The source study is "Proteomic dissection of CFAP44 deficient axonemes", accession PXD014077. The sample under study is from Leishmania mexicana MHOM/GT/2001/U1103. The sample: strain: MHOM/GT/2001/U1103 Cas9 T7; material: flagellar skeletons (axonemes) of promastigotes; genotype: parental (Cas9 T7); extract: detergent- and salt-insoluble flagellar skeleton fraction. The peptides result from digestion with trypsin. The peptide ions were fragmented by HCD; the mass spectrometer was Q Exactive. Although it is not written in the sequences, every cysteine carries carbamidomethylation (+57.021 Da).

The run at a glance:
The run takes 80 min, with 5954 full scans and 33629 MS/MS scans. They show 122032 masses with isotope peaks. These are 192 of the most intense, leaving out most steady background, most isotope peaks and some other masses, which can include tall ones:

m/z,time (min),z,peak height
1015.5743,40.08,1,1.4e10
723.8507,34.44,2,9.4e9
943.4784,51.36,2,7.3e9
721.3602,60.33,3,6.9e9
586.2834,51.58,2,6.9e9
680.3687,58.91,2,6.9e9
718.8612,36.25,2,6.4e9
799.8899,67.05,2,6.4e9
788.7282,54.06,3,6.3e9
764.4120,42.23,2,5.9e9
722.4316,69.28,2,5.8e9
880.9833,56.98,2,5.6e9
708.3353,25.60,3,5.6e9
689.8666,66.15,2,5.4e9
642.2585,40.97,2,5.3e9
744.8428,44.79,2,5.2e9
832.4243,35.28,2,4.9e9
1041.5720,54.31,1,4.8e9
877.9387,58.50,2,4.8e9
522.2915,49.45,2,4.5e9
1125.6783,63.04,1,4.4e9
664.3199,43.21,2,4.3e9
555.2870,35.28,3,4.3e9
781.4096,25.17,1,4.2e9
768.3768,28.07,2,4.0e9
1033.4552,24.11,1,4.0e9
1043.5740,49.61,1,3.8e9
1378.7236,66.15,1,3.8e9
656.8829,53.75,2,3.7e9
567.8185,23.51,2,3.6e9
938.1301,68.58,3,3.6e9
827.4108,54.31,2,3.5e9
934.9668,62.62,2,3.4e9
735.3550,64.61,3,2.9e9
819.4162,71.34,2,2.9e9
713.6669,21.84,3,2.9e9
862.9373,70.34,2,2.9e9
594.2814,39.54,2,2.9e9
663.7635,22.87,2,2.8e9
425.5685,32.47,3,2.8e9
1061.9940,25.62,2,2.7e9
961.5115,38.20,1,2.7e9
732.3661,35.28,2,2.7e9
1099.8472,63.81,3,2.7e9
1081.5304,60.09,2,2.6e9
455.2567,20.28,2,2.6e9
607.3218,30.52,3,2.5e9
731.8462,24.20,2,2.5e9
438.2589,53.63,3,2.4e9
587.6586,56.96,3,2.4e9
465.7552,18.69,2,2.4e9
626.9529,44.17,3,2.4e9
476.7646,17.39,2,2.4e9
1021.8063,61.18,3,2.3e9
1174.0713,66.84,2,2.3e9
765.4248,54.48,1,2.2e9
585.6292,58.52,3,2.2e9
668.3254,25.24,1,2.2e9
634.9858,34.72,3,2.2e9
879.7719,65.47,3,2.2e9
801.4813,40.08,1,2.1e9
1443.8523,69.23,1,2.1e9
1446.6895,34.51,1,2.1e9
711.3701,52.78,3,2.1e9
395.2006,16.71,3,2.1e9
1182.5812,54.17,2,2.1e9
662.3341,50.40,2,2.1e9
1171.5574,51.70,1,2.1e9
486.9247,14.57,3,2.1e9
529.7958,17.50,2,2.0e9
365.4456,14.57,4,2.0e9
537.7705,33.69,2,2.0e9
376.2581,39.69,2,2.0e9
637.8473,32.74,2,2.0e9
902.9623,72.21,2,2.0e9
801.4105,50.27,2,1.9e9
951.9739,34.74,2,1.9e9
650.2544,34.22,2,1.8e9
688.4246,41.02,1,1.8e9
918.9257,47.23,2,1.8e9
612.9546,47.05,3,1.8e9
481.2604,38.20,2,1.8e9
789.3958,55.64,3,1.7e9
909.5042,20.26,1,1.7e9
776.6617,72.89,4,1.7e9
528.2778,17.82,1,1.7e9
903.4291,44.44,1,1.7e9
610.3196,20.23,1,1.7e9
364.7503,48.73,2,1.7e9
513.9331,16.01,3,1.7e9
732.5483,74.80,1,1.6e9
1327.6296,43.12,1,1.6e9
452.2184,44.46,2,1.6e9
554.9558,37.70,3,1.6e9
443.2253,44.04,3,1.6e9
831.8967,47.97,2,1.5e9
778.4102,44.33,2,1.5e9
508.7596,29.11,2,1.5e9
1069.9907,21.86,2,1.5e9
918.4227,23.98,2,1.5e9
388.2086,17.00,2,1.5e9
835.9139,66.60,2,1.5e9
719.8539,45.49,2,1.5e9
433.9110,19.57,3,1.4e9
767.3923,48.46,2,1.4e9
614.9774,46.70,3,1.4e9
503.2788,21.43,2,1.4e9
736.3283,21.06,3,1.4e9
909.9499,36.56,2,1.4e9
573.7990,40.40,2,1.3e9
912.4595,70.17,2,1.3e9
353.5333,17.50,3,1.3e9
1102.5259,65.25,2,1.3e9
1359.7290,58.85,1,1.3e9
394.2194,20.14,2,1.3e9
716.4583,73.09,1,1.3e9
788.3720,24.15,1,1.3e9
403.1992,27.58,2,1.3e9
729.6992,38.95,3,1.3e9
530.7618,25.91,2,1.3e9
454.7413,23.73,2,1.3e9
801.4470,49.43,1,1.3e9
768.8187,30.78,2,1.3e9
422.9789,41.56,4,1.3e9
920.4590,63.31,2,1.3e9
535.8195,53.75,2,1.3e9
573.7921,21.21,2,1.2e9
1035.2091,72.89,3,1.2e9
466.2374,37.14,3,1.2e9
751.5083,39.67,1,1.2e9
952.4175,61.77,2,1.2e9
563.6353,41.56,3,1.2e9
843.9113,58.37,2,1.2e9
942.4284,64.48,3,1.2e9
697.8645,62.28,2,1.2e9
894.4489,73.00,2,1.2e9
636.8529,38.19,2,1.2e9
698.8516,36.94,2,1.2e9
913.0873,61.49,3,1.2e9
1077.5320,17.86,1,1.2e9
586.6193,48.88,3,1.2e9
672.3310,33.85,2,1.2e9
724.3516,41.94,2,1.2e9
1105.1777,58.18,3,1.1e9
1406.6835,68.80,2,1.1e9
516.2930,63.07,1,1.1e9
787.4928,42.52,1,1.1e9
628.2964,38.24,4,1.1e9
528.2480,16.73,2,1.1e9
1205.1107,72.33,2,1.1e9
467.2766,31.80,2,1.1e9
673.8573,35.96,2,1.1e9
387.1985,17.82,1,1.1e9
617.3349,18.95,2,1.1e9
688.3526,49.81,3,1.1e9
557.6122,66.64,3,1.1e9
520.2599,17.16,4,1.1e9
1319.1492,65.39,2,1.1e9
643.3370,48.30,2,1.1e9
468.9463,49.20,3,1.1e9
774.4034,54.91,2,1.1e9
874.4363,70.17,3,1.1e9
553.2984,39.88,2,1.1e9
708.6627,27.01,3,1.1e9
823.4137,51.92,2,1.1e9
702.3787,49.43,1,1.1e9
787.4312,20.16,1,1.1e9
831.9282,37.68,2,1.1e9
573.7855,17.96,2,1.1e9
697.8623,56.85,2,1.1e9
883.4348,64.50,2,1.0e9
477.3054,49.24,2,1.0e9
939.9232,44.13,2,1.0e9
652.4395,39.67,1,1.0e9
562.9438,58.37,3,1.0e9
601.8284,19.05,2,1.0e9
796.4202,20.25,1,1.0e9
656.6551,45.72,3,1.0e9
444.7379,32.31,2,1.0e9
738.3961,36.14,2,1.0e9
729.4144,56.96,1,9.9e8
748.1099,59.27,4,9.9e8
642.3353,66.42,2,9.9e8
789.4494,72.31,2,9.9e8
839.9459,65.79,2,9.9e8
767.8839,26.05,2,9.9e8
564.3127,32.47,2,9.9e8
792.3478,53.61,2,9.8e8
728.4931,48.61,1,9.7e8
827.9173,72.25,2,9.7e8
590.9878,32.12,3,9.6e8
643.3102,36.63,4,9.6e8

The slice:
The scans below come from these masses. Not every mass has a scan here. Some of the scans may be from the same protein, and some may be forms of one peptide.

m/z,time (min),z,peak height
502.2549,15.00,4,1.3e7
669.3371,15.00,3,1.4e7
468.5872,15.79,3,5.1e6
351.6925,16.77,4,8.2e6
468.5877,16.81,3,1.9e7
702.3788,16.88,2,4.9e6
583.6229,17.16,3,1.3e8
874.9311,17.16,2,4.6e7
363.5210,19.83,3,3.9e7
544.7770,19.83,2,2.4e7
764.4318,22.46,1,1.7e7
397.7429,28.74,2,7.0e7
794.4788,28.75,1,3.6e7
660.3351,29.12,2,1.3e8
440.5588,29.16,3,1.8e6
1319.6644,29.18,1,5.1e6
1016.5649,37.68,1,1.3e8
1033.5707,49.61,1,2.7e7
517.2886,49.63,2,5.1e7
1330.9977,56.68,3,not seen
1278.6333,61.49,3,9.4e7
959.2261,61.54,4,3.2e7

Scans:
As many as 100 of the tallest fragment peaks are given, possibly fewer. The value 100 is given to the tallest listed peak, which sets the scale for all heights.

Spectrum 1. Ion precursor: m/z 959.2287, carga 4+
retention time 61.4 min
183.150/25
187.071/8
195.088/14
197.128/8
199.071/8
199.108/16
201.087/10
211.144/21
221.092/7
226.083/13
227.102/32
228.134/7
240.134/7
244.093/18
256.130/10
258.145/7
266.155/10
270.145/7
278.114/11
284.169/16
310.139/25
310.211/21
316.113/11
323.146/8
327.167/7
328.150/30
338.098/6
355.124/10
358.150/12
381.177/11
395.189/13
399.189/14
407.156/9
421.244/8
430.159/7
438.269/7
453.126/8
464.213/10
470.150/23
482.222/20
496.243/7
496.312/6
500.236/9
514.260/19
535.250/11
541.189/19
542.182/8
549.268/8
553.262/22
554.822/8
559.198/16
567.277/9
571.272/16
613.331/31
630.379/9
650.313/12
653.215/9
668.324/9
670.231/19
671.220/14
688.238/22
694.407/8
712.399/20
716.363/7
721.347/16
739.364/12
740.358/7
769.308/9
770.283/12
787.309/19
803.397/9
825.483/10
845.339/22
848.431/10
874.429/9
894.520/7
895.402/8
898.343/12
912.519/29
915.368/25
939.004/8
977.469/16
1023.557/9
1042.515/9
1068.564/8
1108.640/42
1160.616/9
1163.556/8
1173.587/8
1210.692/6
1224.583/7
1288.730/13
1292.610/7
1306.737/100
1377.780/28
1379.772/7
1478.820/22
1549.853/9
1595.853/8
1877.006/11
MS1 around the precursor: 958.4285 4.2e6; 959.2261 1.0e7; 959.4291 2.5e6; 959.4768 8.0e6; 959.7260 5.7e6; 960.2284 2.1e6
Putative peptide: ENEDAEVQPLVYGGESAPAPETATAPTPVSLVVTEHK via the M+1 peak [near certain, 99%]
Protein: Flagellar attachment zone protein 1 conserved domain-containing protein (LMXM_25_1060, E9AXI5)
Assignments: 183.150 is internal PL-CO; 187.071 is internal DA; 197.128 is internal PV; 199.108 is internal PT; 201.087 is internal AE; 211.144 is internal PL; 221.092 is internal YG; 226.083 is b2-H2O; 227.102 is internal PE; 228.134 is internal VQ; 240.134 is internal APA; 244.093 is b2; 256.130 is internal SAP; 270.145 is internal TAP; 278.114 is internal YGG; 284.169 is y2; 310.139 is internal PET-H2O; 310.211 is internal PLV; 316.113 is internal EDA; 327.167 is internal SAPA; 328.150 is internal PET; 355.124 is b3-H2O; 399.189 is internal APET; 407.156 is internal YGGE; 430.159 is internal NEDA; 438.269 is internal VQPL; 470.150 is b4-H2O; 496.243 is y4-H2O; 496.312 is internal PVSLV; 500.236 is internal PETAT; 514.260 is y4; 541.189 is b5-H2O; 542.182 is b5-NH3; 554.822 is y10++; 559.198 is b5; 567.277 is internal PAPETA; 571.272 is internal PETATA; 613.331 is y5; 670.231 is b6-H2O; 671.220 is b6-NH3; 688.238 is b6; 712.399 is y6; 769.308 is b7-H2O; 770.283 is b7-NH3; 787.309 is b7; 825.483 is y7; 898.343 is b8-NH3; 912.519 is y8; 915.368 is b8; 939.004 is y18++; 1108.640 is y10; 1224.583 is b11; 1288.730 is y12-H2O; 1306.737 is y12; 1377.780 is y13; 1478.820 is y14; 1549.853 is y15; 1877.006 is y18

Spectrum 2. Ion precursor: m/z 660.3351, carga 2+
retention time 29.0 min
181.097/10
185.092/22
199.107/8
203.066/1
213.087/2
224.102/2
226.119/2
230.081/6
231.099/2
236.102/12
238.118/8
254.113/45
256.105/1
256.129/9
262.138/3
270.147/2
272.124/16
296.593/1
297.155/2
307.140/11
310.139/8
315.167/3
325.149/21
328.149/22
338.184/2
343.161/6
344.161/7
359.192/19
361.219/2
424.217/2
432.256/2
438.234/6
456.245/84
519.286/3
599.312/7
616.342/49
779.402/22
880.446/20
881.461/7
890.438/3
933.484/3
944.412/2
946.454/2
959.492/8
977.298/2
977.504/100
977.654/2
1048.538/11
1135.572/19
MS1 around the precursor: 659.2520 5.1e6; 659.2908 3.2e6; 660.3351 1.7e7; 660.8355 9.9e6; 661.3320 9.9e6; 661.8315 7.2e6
Putative peptide: SPSAPTYPSASVR [near certain, 99%]
Protein: Flagellar attachment zone protein 1 conserved domain-containing protein (LMXM_25_1060, E9AXI5)
Assignments: 181.097 is internal PT-H2O; 185.092 is b2; 199.107 is internal PT; 238.118 is internal PSA-H2O; 254.113 is b3-H2O; 256.129 is internal PSA; 270.147 is internal APT; 272.124 is b3; 315.167 is a4; 325.149 is b4-H2O; 343.161 is b4; 361.219 is y3; 432.256 is y4; 519.286 is y5; 599.312 is y6-NH3; 616.342 is y6; 779.402 is y7; 880.446 is y8; 959.492 is y9-H2O; 977.504 is y9; 1048.538 is y10; 1135.572 is y11

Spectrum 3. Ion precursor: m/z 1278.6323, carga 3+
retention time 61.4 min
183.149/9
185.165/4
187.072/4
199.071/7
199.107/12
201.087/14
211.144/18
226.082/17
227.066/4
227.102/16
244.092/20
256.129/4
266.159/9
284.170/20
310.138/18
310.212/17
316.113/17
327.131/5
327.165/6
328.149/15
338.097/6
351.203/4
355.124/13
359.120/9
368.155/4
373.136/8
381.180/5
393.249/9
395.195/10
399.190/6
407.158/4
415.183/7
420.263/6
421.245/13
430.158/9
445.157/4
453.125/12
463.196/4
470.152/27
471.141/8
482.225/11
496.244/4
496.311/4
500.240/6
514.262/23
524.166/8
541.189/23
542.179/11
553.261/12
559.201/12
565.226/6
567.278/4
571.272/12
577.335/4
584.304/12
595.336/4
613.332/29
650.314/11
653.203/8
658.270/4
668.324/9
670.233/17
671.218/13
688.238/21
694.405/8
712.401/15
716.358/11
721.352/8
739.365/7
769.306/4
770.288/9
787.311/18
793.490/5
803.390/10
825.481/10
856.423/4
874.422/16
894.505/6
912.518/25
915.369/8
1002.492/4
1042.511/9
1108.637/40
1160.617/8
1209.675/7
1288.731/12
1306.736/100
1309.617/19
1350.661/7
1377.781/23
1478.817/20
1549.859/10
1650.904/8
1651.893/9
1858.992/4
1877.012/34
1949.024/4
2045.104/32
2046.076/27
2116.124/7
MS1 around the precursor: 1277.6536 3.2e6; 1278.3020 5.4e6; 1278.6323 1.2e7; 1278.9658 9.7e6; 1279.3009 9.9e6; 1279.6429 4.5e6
Putative peptide: ENEDAEVQPLVYGGESAPAPETATAPTPVSLVVTEHK via the M+1 peak [near certain, 99%]
Protein: Flagellar attachment zone protein 1 conserved domain-containing protein (LMXM_25_1060, E9AXI5)
Assignments: 183.149 is internal PL-CO; 187.072 is internal DA; 199.107 is internal PT; 201.087 is internal AE; 211.144 is internal PL; 226.082 is b2-H2O; 227.066 is b2-NH3; 227.102 is internal PE; 244.092 is b2; 256.129 is internal SAP; 266.159 is y2-H2O; 284.170 is y2; 310.138 is internal PET-H2O; 310.212 is internal PLV; 316.113 is internal EDA; 327.165 is internal SAPA; 328.149 is internal PET; 355.124 is b3-H2O; 359.120 is internal NED; 368.155 is internal TEH; 373.136 is b3; 395.195 is internal PAPE; 399.190 is internal APET; 407.158 is internal YGGE; 415.183 is internal DAEV; 430.158 is internal NEDA; 445.157 is internal EDAE; 470.152 is b4-H2O; 471.141 is b4-NH3; 496.244 is internal PAPET; 496.311 is internal PVSLV; 514.262 is y4; 541.189 is b5-H2O; 542.179 is b5-NH3; 559.201 is b5; 567.278 is internal PAPETA; 571.272 is internal PETATA; 613.332 is y5; 670.233 is b6-H2O; 671.218 is b6-NH3; 688.238 is b6; 712.401 is y6; 769.306 is b7-H2O; 770.288 is b7-NH3; 787.311 is b7; 825.481 is y7; 894.505 is y8-H2O; 912.518 is y8; 915.369 is b8; 1108.637 is y10; 1209.675 is y11; 1288.731 is y12-H2O; 1306.736 is y12; 1377.781 is y13; 1478.817 is y14; 1549.859 is y15; 1650.904 is y16; 1858.992 is y18-H2O; 1877.012 is y18; 2045.104 is y20; 2116.124 is y21

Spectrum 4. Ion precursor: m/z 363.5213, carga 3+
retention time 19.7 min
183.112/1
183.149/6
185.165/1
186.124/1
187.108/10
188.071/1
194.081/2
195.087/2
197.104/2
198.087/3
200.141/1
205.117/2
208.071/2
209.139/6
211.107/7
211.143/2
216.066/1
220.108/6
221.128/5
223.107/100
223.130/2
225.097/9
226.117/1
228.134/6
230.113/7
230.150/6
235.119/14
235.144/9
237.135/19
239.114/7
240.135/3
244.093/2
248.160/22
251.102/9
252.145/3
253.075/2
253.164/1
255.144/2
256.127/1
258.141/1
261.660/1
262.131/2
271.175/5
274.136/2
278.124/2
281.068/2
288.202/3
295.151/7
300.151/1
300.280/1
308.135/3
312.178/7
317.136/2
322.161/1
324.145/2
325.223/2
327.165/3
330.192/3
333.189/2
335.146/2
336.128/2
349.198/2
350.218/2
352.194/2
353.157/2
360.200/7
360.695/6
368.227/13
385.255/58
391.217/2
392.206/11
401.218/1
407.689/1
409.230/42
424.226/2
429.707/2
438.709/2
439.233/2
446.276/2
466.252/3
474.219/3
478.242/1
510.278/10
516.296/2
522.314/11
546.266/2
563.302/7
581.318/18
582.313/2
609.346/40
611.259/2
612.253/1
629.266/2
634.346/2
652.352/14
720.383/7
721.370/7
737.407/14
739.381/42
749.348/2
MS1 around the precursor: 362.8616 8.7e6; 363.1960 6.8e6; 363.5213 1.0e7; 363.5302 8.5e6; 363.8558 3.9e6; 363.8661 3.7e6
Putative peptide: YSVSAATPHR [near certain, 99%]
Protein: Flagellar attachment zone protein 1 conserved domain-containing protein (LMXM_25_1060, E9AXI5)
Assignments: 187.108 is internal SV; 205.117 is y3++; 223.107 is a2; 230.113 is internal SAA; 235.119 is internal PH; 251.102 is b2; 295.151 is y2-NH3; 312.178 is y2; 391.217 is y3-H2O; 392.206 is y3-NH3; 409.230 is y3; 510.278 is y4; 563.302 is y5-H2O; 581.318 is y5; 634.346 is y6-H2O; 652.352 is y6; 721.370 is y7-H2O; 739.381 is y7
Likely co-fragmented peptide: SYVQSHPLR (3+), giving 288.202 is y2; 385.255 is y3; 522.314 is y4; 609.346 is y5; 737.407 is y6

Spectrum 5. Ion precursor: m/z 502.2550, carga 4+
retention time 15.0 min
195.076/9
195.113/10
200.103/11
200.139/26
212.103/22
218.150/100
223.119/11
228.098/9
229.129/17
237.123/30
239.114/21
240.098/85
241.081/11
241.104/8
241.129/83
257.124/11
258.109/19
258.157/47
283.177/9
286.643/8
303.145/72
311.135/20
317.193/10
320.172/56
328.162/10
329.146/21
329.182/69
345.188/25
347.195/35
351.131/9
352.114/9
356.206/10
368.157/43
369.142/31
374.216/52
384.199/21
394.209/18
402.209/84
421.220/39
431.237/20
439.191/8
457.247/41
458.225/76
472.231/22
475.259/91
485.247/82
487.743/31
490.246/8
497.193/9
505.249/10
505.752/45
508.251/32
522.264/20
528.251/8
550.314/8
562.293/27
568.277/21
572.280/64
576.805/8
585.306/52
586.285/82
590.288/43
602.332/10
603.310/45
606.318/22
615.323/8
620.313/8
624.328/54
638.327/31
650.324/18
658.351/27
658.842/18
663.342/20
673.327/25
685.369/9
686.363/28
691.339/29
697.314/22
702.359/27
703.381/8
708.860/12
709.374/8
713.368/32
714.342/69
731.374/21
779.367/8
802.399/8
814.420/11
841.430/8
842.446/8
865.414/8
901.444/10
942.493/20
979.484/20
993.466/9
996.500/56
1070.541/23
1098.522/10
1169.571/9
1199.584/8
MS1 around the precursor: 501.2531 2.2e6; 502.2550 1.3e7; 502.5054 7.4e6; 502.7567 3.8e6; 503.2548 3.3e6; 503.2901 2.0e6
Putative peptide: TRSGTSTYRPPAQQQEAK [near certain, 99%]
Protein: Flagellar attachment zone protein 1 conserved domain-containing protein (LMXM_25_1060, E9AXI5)
Assignments: 195.113 is internal PP; 200.103 is internal AQ; 200.139 is y2-H2O; 218.150 is y2; 229.129 is internal QQ-CO; 240.098 is internal QE-H2O; 241.129 is b2-NH3; 257.124 is internal QQ; 258.109 is internal QE; 258.157 is b2; 286.643 is b6-H2O++; 311.135 is internal QEA-H2O; 317.193 is a3; 320.172 is internal YR; 328.162 is b3-NH3; 329.146 is internal QEA; 329.182 is y3-H2O; 345.188 is b3; 347.195 is y3; 374.216 is a4; 384.199 is b4-H2O; 394.209 is internal PPAQ; 402.209 is b4; 421.220 is internal TYR; 457.247 is y4-H2O; 458.225 is y4-NH3; 475.259 is y4; 485.247 is b5-H2O; 490.246 is y9-NH3++; 505.752 is b9++; 508.251 is internal STYR; 522.264 is internal PPAQQ; 562.293 is a6; 572.280 is b6-H2O; 576.805 is y10++; 585.306 is y5-H2O; 586.285 is y5-NH3; 590.288 is b6; 603.310 is y5; 638.327 is b12++; 650.324 is internal PPAQQQ; 658.351 is y11++; 663.342 is a7; 673.327 is b7-H2O; 691.339 is b7; 702.359 is b13++; 708.860 is y12++; 713.368 is y6-H2O; 714.342 is y6-NH3; 731.374 is y6; 802.399 is y7; 979.484 is y9-NH3; 993.466 is b9-NH3; 996.500 is y9

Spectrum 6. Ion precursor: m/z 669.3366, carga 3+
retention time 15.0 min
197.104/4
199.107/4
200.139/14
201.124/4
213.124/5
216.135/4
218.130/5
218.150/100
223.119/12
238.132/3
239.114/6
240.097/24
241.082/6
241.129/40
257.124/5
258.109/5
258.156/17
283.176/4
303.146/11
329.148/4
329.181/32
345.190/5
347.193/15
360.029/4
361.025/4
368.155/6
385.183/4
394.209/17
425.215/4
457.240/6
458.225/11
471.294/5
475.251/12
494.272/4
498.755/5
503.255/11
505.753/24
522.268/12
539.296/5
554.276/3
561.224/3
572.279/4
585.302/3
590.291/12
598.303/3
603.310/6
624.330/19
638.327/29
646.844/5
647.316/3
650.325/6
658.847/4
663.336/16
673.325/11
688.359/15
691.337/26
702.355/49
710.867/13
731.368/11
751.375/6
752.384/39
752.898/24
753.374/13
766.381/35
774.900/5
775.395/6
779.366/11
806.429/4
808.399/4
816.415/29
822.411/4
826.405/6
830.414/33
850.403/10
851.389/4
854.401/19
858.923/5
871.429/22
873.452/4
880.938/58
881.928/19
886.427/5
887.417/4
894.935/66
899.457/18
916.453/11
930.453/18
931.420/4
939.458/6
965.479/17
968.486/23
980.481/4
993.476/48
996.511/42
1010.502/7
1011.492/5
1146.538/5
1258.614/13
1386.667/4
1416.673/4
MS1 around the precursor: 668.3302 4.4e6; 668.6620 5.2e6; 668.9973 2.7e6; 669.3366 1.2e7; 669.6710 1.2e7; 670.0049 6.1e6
Same neutral mass as scan 5, in a different charge state and at about the same time. Recurring here: that scan's b12++, b13++, y2, y3, y4, y5, y6 and y9.
Putative peptide: TRSGTSTYRPPAQQQEAK [very likely, 90%]
Protein: Flagellar attachment zone protein 1 conserved domain-containing protein (LMXM_25_1060, E9AXI5)
Assignments: 200.139 is y2-H2O; 201.124 is y2-NH3; 218.150 is y2; 238.132 is y4++; 240.097 is internal QE-H2O; 241.129 is b2-NH3; 257.124 is internal QQ; 258.109 is internal QE; 258.156 is b2; 329.148 is internal QEA; 329.181 is y3-H2O; 345.190 is b3; 347.193 is y3; 385.183 is b4-NH3; 394.209 is internal PPAQ; 425.215 is internal PAQQ; 457.240 is y4-H2O; 458.225 is y4-NH3; 475.251 is y4; 498.755 is y9++; 503.255 is b5; 505.753 is b9++; 522.268 is internal PPAQQ; 554.276 is b10++; 572.279 is b6-H2O; 585.302 is y5-H2O; 590.291 is b6; 603.310 is y5; 638.327 is b12++; 650.325 is internal PPAQQQ; 663.336 is precursor-H2O+++; 673.325 is b7-H2O; 691.337 is b7; 702.355 is b13++; 731.368 is y6; 752.384 is y13++; 766.381 is b14++; 822.411 is y15-H2O++; 826.405 is a8; 830.414 is b15++; 854.401 is b8; 886.427 is b16-NH3++; 894.935 is b16++; 899.457 is y8; 930.453 is b17++; 993.476 is b9-NH3; 996.511 is y9; 1010.502 is b9; 1258.614 is b12-NH3; 1386.667 is b13-NH3

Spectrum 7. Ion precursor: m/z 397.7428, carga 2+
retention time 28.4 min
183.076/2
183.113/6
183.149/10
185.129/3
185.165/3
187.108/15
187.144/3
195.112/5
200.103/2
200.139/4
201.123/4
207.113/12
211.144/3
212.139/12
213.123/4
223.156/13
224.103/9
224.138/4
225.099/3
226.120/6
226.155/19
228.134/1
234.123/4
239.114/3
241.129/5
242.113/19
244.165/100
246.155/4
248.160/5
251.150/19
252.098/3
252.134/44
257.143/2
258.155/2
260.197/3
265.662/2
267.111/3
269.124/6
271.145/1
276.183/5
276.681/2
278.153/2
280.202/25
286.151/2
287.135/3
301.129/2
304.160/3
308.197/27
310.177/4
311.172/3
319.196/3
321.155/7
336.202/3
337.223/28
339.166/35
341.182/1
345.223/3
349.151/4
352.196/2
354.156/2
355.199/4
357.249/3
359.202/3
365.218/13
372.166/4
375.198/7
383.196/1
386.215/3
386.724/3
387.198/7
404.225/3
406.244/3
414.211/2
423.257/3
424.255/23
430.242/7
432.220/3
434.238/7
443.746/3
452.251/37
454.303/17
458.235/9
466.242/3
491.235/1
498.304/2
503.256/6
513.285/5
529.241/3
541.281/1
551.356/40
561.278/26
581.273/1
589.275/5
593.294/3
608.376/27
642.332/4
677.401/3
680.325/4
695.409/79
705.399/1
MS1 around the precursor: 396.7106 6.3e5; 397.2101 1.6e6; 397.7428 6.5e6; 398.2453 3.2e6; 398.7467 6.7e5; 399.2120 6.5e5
Putative peptide: VSGPPIPK [near certain, 99%]
Protein: Flagellar attachment zone protein 1 conserved domain-containing protein (LMXM_25_1060, E9AXI5)
Assignments: 187.108 is b2; 224.103 is internal SGP-H2O; 226.120 is b3-H2O; 226.155 is y2-H2O; 242.113 is internal SGP; 244.165 is y2; 252.134 is internal GPP; 276.183 is y5++; 308.197 is internal PPI; 339.166 is internal SGPP; 341.182 is b4; 357.249 is y3; 365.218 is internal GPPI; 454.303 is y4; 551.356 is y5; 608.376 is y6; 677.401 is y7-H2O; 695.409 is y7

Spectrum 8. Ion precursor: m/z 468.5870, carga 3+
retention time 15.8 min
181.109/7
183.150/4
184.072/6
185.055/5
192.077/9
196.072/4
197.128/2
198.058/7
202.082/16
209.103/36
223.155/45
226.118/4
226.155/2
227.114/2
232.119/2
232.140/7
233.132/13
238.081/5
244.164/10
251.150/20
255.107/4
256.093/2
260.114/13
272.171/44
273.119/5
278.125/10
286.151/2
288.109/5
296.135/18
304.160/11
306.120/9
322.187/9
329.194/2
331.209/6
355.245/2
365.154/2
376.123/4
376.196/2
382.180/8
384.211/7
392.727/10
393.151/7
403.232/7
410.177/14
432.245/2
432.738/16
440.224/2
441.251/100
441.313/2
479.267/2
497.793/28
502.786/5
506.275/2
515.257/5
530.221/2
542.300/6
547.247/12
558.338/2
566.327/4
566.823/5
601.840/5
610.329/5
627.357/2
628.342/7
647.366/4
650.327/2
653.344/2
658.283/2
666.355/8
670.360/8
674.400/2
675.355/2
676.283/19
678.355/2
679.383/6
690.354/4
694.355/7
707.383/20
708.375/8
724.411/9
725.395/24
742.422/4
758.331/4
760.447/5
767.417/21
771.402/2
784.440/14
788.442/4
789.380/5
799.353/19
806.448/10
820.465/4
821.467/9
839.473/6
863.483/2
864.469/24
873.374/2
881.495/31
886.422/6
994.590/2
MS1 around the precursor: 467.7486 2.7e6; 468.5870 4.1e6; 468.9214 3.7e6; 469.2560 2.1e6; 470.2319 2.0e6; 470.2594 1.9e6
Putative peptide: NSAHIPPQRVER [near certain, 99%]
Protein: Flagellar attachment zone protein 1 conserved domain-containing protein (LMXM_25_1060, E9AXI5)
Assignments: 184.072 is b2-H2O; 185.055 is b2-NH3; 202.082 is b2; 255.107 is b3-H2O; 256.093 is b3-NH3; 273.119 is b3; 278.125 is internal SAH-H2O; 286.151 is y2-H2O; 296.135 is internal SAH; 304.160 is y2; 322.187 is internal AHI; 384.211 is y6-NH3++; 392.727 is y6++; 393.151 is b4-NH3; 403.232 is y3; 410.177 is b4; 432.245 is y7-H2O++; 432.738 is y7-NH3++; 441.251 is y7++; 497.793 is y8++; 542.300 is y4-NH3; 566.327 is y9++; 601.840 is y10++; 610.329 is internal PQRVE; 670.360 is y5-NH3; 707.383 is internal PPQRVE; 767.417 is y6-NH3; 784.440 is y6; 863.483 is y7-H2O; 864.469 is y7-NH3; 881.495 is y7; 994.590 is y8

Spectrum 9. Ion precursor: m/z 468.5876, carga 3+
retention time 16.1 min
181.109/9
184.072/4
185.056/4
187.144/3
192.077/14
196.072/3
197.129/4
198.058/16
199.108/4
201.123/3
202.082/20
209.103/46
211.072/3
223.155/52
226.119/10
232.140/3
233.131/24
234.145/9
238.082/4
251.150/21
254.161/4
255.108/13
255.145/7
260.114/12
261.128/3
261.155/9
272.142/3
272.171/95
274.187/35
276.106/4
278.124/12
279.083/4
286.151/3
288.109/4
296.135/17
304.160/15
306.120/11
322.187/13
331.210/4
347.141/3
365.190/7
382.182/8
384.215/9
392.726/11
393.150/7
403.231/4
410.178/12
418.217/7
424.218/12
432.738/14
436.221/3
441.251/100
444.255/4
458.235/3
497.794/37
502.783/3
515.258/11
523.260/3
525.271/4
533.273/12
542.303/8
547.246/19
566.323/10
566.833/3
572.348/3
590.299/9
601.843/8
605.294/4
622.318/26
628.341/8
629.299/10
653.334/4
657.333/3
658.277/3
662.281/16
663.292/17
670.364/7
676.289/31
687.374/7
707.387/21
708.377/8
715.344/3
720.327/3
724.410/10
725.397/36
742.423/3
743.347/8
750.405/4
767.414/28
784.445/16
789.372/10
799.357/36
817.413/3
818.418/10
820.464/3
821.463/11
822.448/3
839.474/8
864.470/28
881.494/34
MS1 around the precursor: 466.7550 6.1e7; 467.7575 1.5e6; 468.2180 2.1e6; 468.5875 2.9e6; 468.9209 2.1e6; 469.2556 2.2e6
The same precursor as scan 8 and at about the same time. The peaks in common include scan 8's y3, y6, y6++, y7, y7++, y8++, y9++ and y10++.
Putative peptide: NSAHIPPQRVER [near certain, 99%]
Protein: Flagellar attachment zone protein 1 conserved domain-containing protein (LMXM_25_1060, E9AXI5)
Assignments: 184.072 is b2-H2O; 185.056 is b2-NH3; 202.082 is b2; 255.108 is b3-H2O; 278.124 is internal SAH-H2O; 286.151 is y2-H2O; 296.135 is internal SAH; 304.160 is y2; 322.187 is internal AHI; 382.182 is a4; 384.215 is y6-NH3++; 392.726 is y6++; 393.150 is b4-NH3; 403.231 is y3; 410.178 is b4; 432.738 is y7-NH3++; 441.251 is y7++; 497.794 is y8++; 523.260 is b5; 542.303 is y4-NH3; 566.323 is y9++; 601.843 is y10++; 670.364 is y5-NH3; 707.387 is internal PPQRVE; 767.414 is y6-NH3; 784.445 is y6; 864.470 is y7-NH3; 881.494 is y7

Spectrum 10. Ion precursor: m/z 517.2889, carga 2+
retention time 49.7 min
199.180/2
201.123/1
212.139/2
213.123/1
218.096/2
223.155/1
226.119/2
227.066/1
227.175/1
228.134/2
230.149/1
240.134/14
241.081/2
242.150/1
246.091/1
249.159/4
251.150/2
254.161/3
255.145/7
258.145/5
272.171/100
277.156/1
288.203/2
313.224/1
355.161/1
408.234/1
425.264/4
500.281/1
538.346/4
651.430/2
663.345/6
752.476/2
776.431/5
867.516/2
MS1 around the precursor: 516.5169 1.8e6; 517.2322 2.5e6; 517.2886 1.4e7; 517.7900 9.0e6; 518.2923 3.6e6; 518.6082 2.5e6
Putative peptide: GSILYLDPR [near certain, 99%]
Protein: Flagellar attachment zone protein 1 conserved domain-containing protein (LMXM_25_1060, E9AXI5)
Assignments: 199.180 is internal IL-CO; 201.123 is internal SI; 227.175 is internal IL; 230.149 is a3; 240.134 is b3-H2O; 249.159 is internal LY-CO; 254.161 is y2-H2O; 255.145 is y2-NH3; 258.145 is b3; 272.171 is y2; 277.156 is internal LY; 500.281 is y4; 663.345 is y5; 776.431 is y6

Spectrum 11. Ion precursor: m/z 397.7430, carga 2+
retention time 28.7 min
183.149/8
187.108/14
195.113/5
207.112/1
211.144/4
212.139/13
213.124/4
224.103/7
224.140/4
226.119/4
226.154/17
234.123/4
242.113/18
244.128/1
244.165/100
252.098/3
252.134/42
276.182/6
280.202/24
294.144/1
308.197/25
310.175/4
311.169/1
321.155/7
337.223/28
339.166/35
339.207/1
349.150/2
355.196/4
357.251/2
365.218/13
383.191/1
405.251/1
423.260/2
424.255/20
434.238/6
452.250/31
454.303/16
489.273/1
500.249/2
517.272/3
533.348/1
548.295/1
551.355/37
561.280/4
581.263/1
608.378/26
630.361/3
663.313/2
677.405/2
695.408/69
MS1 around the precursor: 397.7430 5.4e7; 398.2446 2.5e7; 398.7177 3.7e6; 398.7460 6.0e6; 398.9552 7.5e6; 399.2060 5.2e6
Same precursor as scan 7 and at about the same time. Shared peaks include scan 7's b2, y2, y3, y4, y5, y5++, y6 and y7.
Putative peptide: VSGPPIPK [near certain, 99%]
Protein: Flagellar attachment zone protein 1 conserved domain-containing protein (LMXM_25_1060, E9AXI5)
Assignments: 183.149 is internal PI-CO; 187.108 is b2; 195.113 is internal PP; 211.144 is internal PI; 224.103 is internal SGP-H2O; 226.119 is b3-H2O; 226.154 is y2-H2O; 242.113 is internal SGP; 244.128 is b3; 244.165 is y2; 252.134 is internal GPP; 276.182 is y5++; 308.197 is internal PPI; 339.166 is internal SGPP; 339.207 is y7-H2O++; 357.251 is y3; 365.218 is internal GPPI; 405.251 is internal PPIP; 454.303 is y4; 551.355 is y5; 608.378 is y6; 630.361 is b7-H2O; 677.405 is y7-H2O; 695.408 is y7

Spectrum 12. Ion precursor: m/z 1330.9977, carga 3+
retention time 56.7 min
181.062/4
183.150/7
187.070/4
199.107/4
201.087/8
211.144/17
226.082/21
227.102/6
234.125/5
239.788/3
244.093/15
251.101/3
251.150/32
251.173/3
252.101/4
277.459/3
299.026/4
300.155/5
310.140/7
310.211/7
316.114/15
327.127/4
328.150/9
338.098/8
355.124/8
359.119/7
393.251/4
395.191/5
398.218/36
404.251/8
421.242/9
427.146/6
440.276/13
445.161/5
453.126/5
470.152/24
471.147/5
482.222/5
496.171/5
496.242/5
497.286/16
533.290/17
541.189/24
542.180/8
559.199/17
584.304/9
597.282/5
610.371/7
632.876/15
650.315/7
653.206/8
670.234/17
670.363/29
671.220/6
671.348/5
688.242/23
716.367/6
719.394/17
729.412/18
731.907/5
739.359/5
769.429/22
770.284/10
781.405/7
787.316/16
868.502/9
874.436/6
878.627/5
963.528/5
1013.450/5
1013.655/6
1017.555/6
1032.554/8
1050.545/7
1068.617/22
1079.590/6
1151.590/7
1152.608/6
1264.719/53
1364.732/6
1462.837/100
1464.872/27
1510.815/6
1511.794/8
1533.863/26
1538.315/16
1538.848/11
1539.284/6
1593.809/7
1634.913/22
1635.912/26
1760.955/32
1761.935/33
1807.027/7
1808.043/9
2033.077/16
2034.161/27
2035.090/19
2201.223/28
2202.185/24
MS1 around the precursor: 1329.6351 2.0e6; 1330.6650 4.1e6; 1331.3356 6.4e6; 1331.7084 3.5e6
Putative peptide: ENEDAEVQPLVYGGESAPAPETATAPTPVSLVVTEHKR via the M+2 peak [likely, 80%]; or ENEDAEVQ[+0.9840]PLVYGGESAPAPETATAPTPVSLVVTEHKR via the M+1 peak [long shot, 5%]
The 1 Da shift has two readings: isotope or deamidation.
Protein: Flagellar attachment zone protein 1 conserved domain-containing protein (LMXM_25_1060, E9AXI5)
Assignments (best match): 183.150 is internal PL-CO; 187.070 is internal DA; 199.107 is internal PT; 201.087 is internal AE; 211.144 is internal PL; 226.082 is b2-H2O; 227.102 is internal PE; 244.093 is b2; 300.155 is internal AEV; 310.140 is internal PET-H2O; 310.211 is internal PLV; 316.114 is internal EDA; 328.150 is internal PET; 355.124 is b3-H2O; 359.119 is internal NED; 395.191 is internal PAPE; 440.276 is y3; 470.152 is b4-H2O; 496.242 is internal PAPET; 541.189 is b5-H2O; 542.180 is b5-NH3; 559.199 is b5; 632.876 is y11++; 670.234 is b6-H2O; 670.363 is y5; 671.220 is b6-NH3; 688.242 is b6; 769.429 is y6; 770.284 is b7-NH3; 787.316 is b7; 868.502 is y7; 1068.617 is y9; 1264.719 is y11; 1462.837 is y13; 1533.863 is y14; 1634.913 is y15; 1635.912 is y15 isotope; 1807.027 is y17; 1808.043 is y17 isotope; 2033.077 is y19; 2201.223 is y21

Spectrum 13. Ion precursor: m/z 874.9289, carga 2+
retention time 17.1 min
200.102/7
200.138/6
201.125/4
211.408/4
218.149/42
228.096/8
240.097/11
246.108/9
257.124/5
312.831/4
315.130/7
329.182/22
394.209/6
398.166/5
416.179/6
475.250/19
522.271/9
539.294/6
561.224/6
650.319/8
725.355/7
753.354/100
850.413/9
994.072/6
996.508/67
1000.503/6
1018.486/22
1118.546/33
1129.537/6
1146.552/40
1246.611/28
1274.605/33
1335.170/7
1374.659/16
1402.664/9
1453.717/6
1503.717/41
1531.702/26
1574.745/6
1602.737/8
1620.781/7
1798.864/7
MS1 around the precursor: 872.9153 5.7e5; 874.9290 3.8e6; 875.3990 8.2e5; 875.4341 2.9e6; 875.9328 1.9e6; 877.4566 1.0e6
Compared with scan 6, this peptide measures about 257.14 Da lighter. Recurring here: scan 6's y2, y4 and y9. Shifted by that mass: that scan's b5 to 246.108 (b3 here), b9 to 753.354 (b7 here).
Putative peptide: SGTSTYRPPAQQQEAK [near certain, 99%]
Protein: Flagellar attachment zone protein 1 conserved domain-containing protein (LMXM_25_1060, E9AXI5)
Assignments: 200.102 is internal AQ; 200.138 is y2-H2O; 201.125 is y2-NH3; 218.149 is y2; 228.096 is b3-H2O; 246.108 is b3; 257.124 is internal QQ; 315.130 is b4-H2O; 329.182 is y3-H2O; 394.209 is internal PPAQ; 416.179 is b5-H2O; 475.250 is y4; 650.319 is internal PPAQQQ; 725.355 is a7; 753.354 is b7; 850.413 is b8; 996.508 is y9; 1018.486 is b10; 1129.537 is b11-NH3; 1146.552 is b11; 1246.611 is a12; 1274.605 is b12; 1402.664 is b13; 1503.717 is a14; 1531.702 is b14; 1574.745 is a15; 1602.737 is b15

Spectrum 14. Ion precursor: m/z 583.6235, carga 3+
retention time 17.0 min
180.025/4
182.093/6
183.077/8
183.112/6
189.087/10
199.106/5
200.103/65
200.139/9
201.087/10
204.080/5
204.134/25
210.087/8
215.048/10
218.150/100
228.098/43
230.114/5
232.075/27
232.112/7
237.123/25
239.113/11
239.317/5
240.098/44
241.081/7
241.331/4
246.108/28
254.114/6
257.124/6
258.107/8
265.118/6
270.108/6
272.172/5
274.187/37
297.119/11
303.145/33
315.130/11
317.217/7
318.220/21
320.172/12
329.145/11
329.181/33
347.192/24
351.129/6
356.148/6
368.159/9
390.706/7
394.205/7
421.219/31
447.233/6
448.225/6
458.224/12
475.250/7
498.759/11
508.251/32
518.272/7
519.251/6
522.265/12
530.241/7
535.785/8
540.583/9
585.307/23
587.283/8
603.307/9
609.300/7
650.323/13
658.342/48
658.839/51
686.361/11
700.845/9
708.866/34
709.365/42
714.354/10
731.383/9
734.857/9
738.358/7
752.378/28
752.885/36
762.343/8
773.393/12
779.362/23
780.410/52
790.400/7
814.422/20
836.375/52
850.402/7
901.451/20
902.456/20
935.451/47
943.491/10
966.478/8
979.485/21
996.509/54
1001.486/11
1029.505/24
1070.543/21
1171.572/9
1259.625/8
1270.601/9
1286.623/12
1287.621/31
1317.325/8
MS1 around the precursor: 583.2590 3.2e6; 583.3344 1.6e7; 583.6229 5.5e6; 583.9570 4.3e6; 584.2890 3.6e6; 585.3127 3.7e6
The same neutral mass as scan 13, at another charge and at about the same time. The peaks in common include that scan's b3, b8, y2, y4 and y9.
Putative peptide: SGTSTYRPPAQQQEAK [near certain, 99%]
Protein: Flagellar attachment zone protein 1 conserved domain-containing protein (LMXM_25_1060, E9AXI5)
Assignments: 200.139 is y2-H2O; 218.150 is y2; 228.098 is b3-H2O; 246.108 is b3; 315.130 is b4-H2O; 329.145 is internal QEA; 329.181 is y3-H2O; 347.192 is y3; 394.205 is internal PPAQ; 421.219 is internal TYR; 458.224 is y4-NH3; 475.250 is y4; 498.759 is y9++; 508.251 is internal STYR; 518.272 is internal TYRP; 522.265 is internal PPAQQ; 603.307 is y5; 650.323 is internal PPAQQQ; 658.342 is y11++; 658.839 is y11++ isotope; 708.866 is y12++; 709.365 is y12++ isotope; 752.378 is y13++; 752.885 is y13++ isotope; 850.402 is b8; 979.485 is y9-NH3; 996.509 is y9

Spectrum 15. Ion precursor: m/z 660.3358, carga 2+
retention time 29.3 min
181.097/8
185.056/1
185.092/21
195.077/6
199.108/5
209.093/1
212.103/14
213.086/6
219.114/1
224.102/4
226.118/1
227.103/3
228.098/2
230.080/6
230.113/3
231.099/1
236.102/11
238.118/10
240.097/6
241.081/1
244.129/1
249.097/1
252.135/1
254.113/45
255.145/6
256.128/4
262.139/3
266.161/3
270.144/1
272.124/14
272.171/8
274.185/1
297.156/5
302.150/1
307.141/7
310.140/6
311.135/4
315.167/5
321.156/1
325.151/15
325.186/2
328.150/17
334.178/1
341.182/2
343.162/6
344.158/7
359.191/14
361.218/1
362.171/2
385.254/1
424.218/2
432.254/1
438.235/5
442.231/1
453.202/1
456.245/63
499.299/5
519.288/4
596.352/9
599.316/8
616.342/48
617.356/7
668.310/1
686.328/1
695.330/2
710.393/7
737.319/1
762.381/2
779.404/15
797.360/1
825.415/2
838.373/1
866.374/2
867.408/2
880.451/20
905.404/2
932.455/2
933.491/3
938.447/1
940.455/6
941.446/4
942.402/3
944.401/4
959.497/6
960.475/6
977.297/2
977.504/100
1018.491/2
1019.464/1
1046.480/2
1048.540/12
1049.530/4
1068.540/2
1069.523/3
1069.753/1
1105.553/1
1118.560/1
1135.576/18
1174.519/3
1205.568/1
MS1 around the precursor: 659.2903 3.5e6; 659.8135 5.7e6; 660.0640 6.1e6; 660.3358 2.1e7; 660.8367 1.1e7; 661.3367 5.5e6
Same precursor as scan 2 and at about the same time. The peaks in common include scan 2's y4, y5, y6, y7, y8, y9, y10 and y11.
Putative peptide: SPSAPTYPSASVR [near certain, 99%]
Protein: Flagellar attachment zone protein 1 conserved domain-containing protein (LMXM_25_1060, E9AXI5)
Assignments: 181.097 is internal PT-H2O; 185.092 is b2; 199.108 is internal PT; 238.118 is internal PSA-H2O; 244.129 is a3; 252.135 is internal APT-H2O; 254.113 is b3-H2O; 256.128 is internal PSA; 270.144 is internal APT; 272.124 is b3; 274.185 is y2; 315.167 is a4; 325.151 is b4-H2O; 343.162 is b4; 344.158 is internal PTY-H2O; 361.218 is y3; 362.171 is internal PTY; 432.254 is y4; 442.231 is internal PSASV; 519.288 is y5; 599.316 is y6-NH3; 616.342 is y6; 762.381 is y7-NH3; 779.404 is y7; 880.451 is y8; 941.446 is b10-H2O; 959.497 is y9-H2O; 960.475 is y9-NH3; 977.504 is y9; 1046.480 is b11; 1048.540 is y10; 1135.576 is y11

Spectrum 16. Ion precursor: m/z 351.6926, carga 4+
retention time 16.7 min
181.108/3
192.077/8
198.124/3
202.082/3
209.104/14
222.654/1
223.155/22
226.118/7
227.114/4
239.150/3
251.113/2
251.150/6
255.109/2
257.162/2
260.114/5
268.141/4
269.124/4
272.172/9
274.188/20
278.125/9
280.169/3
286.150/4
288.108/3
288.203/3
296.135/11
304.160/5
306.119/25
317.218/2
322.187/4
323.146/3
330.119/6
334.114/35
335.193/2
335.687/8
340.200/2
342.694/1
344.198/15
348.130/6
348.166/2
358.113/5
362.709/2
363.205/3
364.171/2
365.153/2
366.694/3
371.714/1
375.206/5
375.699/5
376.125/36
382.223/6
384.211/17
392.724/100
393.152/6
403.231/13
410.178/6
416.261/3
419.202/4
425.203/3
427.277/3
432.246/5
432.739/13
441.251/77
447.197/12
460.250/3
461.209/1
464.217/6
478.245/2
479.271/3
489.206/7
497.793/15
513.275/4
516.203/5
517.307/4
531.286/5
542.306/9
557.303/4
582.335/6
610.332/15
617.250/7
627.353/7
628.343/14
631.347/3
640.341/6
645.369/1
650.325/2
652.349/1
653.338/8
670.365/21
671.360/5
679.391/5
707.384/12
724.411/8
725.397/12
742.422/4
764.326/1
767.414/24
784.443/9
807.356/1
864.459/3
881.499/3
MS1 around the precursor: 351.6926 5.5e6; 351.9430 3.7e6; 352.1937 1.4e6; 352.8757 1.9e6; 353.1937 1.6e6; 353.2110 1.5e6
Same neutral mass as scan 9, in a different charge state. Recurring here: that scan's b4, y2, y3, y6, y6++, y7, y7++ and y8++.
Putative peptide: NSAHIPPQRVER [near certain, 99%]
Protein: Flagellar attachment zone protein 1 conserved domain-containing protein (LMXM_25_1060, E9AXI5)
Assignments: 181.108 is internal AH-CO; 198.124 is internal PQ-CO; 202.082 is b2; 209.104 is internal AH; 223.155 is internal HI-CO; 226.118 is internal PQ; 251.150 is internal HI; 255.109 is b3-H2O; 278.125 is internal SAH-H2O; 280.169 is y4++; 286.150 is y2-H2O; 296.135 is internal SAH; 304.160 is y2; 322.187 is internal AHI; 335.193 is y5-H2O++; 335.687 is y5-NH3++; 344.198 is y5++; 384.211 is y6-NH3++; 392.724 is y6++; 393.152 is b4-NH3; 403.231 is y3; 410.178 is b4; 432.246 is y7-H2O++; 432.739 is y7-NH3++; 441.251 is y7++; 479.271 is internal PPQR; 497.793 is y8++; 513.275 is internal QRVE; 542.306 is y4-NH3; 610.332 is internal PQRVE; 670.365 is y5-NH3; 707.384 is internal PPQRVE; 767.414 is y6-NH3; 784.443 is y6; 881.499 is y7

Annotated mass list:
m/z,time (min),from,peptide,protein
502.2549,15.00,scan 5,TRSGTSTYRPPAQQQEAK,Flagellar attachment zone protein 1 conserved domain-containing protein (E9AXI5)
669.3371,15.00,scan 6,TRSGTSTYRPPAQQQEAK,Flagellar attachment zone protein 1 conserved domain-containing protein (E9AXI5)
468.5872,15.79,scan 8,NSAHIPPQRVER,Flagellar attachment zone protein 1 conserved domain-containing protein (E9AXI5)
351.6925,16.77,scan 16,NSAHIPPQRVER,Flagellar attachment zone protein 1 conserved domain-containing protein (E9AXI5)
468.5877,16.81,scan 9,NSAHIPPQRVER,Flagellar attachment zone protein 1 conserved domain-containing protein (E9AXI5)
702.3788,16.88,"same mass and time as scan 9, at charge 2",NSAHIPPQRVER,Flagellar attachment zone protein 1 conserved domain-containing protein (E9AXI5)
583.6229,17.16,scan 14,SGTSTYRPPAQQQEAK,Flagellar attachment zone protein 1 conserved domain-containing protein (E9AXI5)
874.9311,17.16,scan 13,SGTSTYRPPAQQQEAK,Flagellar attachment zone protein 1 conserved domain-containing protein (E9AXI5)
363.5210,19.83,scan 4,YSVSAATPHR,Flagellar attachment zone protein 1 conserved domain-containing protein (E9AXI5)
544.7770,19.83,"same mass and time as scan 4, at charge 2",YSVSAATPHR,Flagellar attachment zone protein 1 conserved domain-containing protein (E9AXI5)
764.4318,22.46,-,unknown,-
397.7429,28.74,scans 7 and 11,VSGPPIPK,Flagellar attachment zone protein 1 conserved domain-containing protein (E9AXI5)
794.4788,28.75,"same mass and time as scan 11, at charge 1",VSGPPIPK,Flagellar attachment zone protein 1 conserved domain-containing protein (E9AXI5)
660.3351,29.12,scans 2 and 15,SPSAPTYPSASVR,Flagellar attachment zone protein 1 conserved domain-containing protein (E9AXI5)
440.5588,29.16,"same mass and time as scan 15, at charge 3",SPSAPTYPSASVR,Flagellar attachment zone protein 1 conserved domain-containing protein (E9AXI5)
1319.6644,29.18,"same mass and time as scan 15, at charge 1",SPSAPTYPSASVR,Flagellar attachment zone protein 1 conserved domain-containing protein (E9AXI5)
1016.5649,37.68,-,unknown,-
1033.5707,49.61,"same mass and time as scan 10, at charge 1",GSILYLDPR,Flagellar attachment zone protein 1 conserved domain-containing protein (E9AXI5)
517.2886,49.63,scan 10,GSILYLDPR,Flagellar attachment zone protein 1 conserved domain-containing protein (E9AXI5)
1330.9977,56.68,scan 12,ENEDAEVQPLVYGGESAPAPETATAPTPVSLVVTEHKR via the M+2 peak (uncertain),Flagellar attachment zone protein 1 conserved domain-containing protein (E9AXI5)
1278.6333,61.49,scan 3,ENEDAEVQPLVYGGESAPAPETATAPTPVSLVVTEHK via the M+1 peak,Flagellar attachment zone protein 1 conserved domain-containing protein (E9AXI5)
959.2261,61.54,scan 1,ENEDAEVQPLVYGGESAPAPETATAPTPVSLVVTEHK via the M+1 peak,Flagellar attachment zone protein 1 conserved domain-containing protein (E9AXI5)

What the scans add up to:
- Scans 1, 2, 3, 4, 5, 6, 7, 8, 9, 10, 11, 12, 13, 14, 15 and 16: 9 peptides of Flagellar attachment zone protein 1 conserved domain-containing protein (LMXM_25_1060, E9AXI5). These scans cover residues 464-519, 684-691, 724-732, 742-751 and 764-788 of its 937 residues.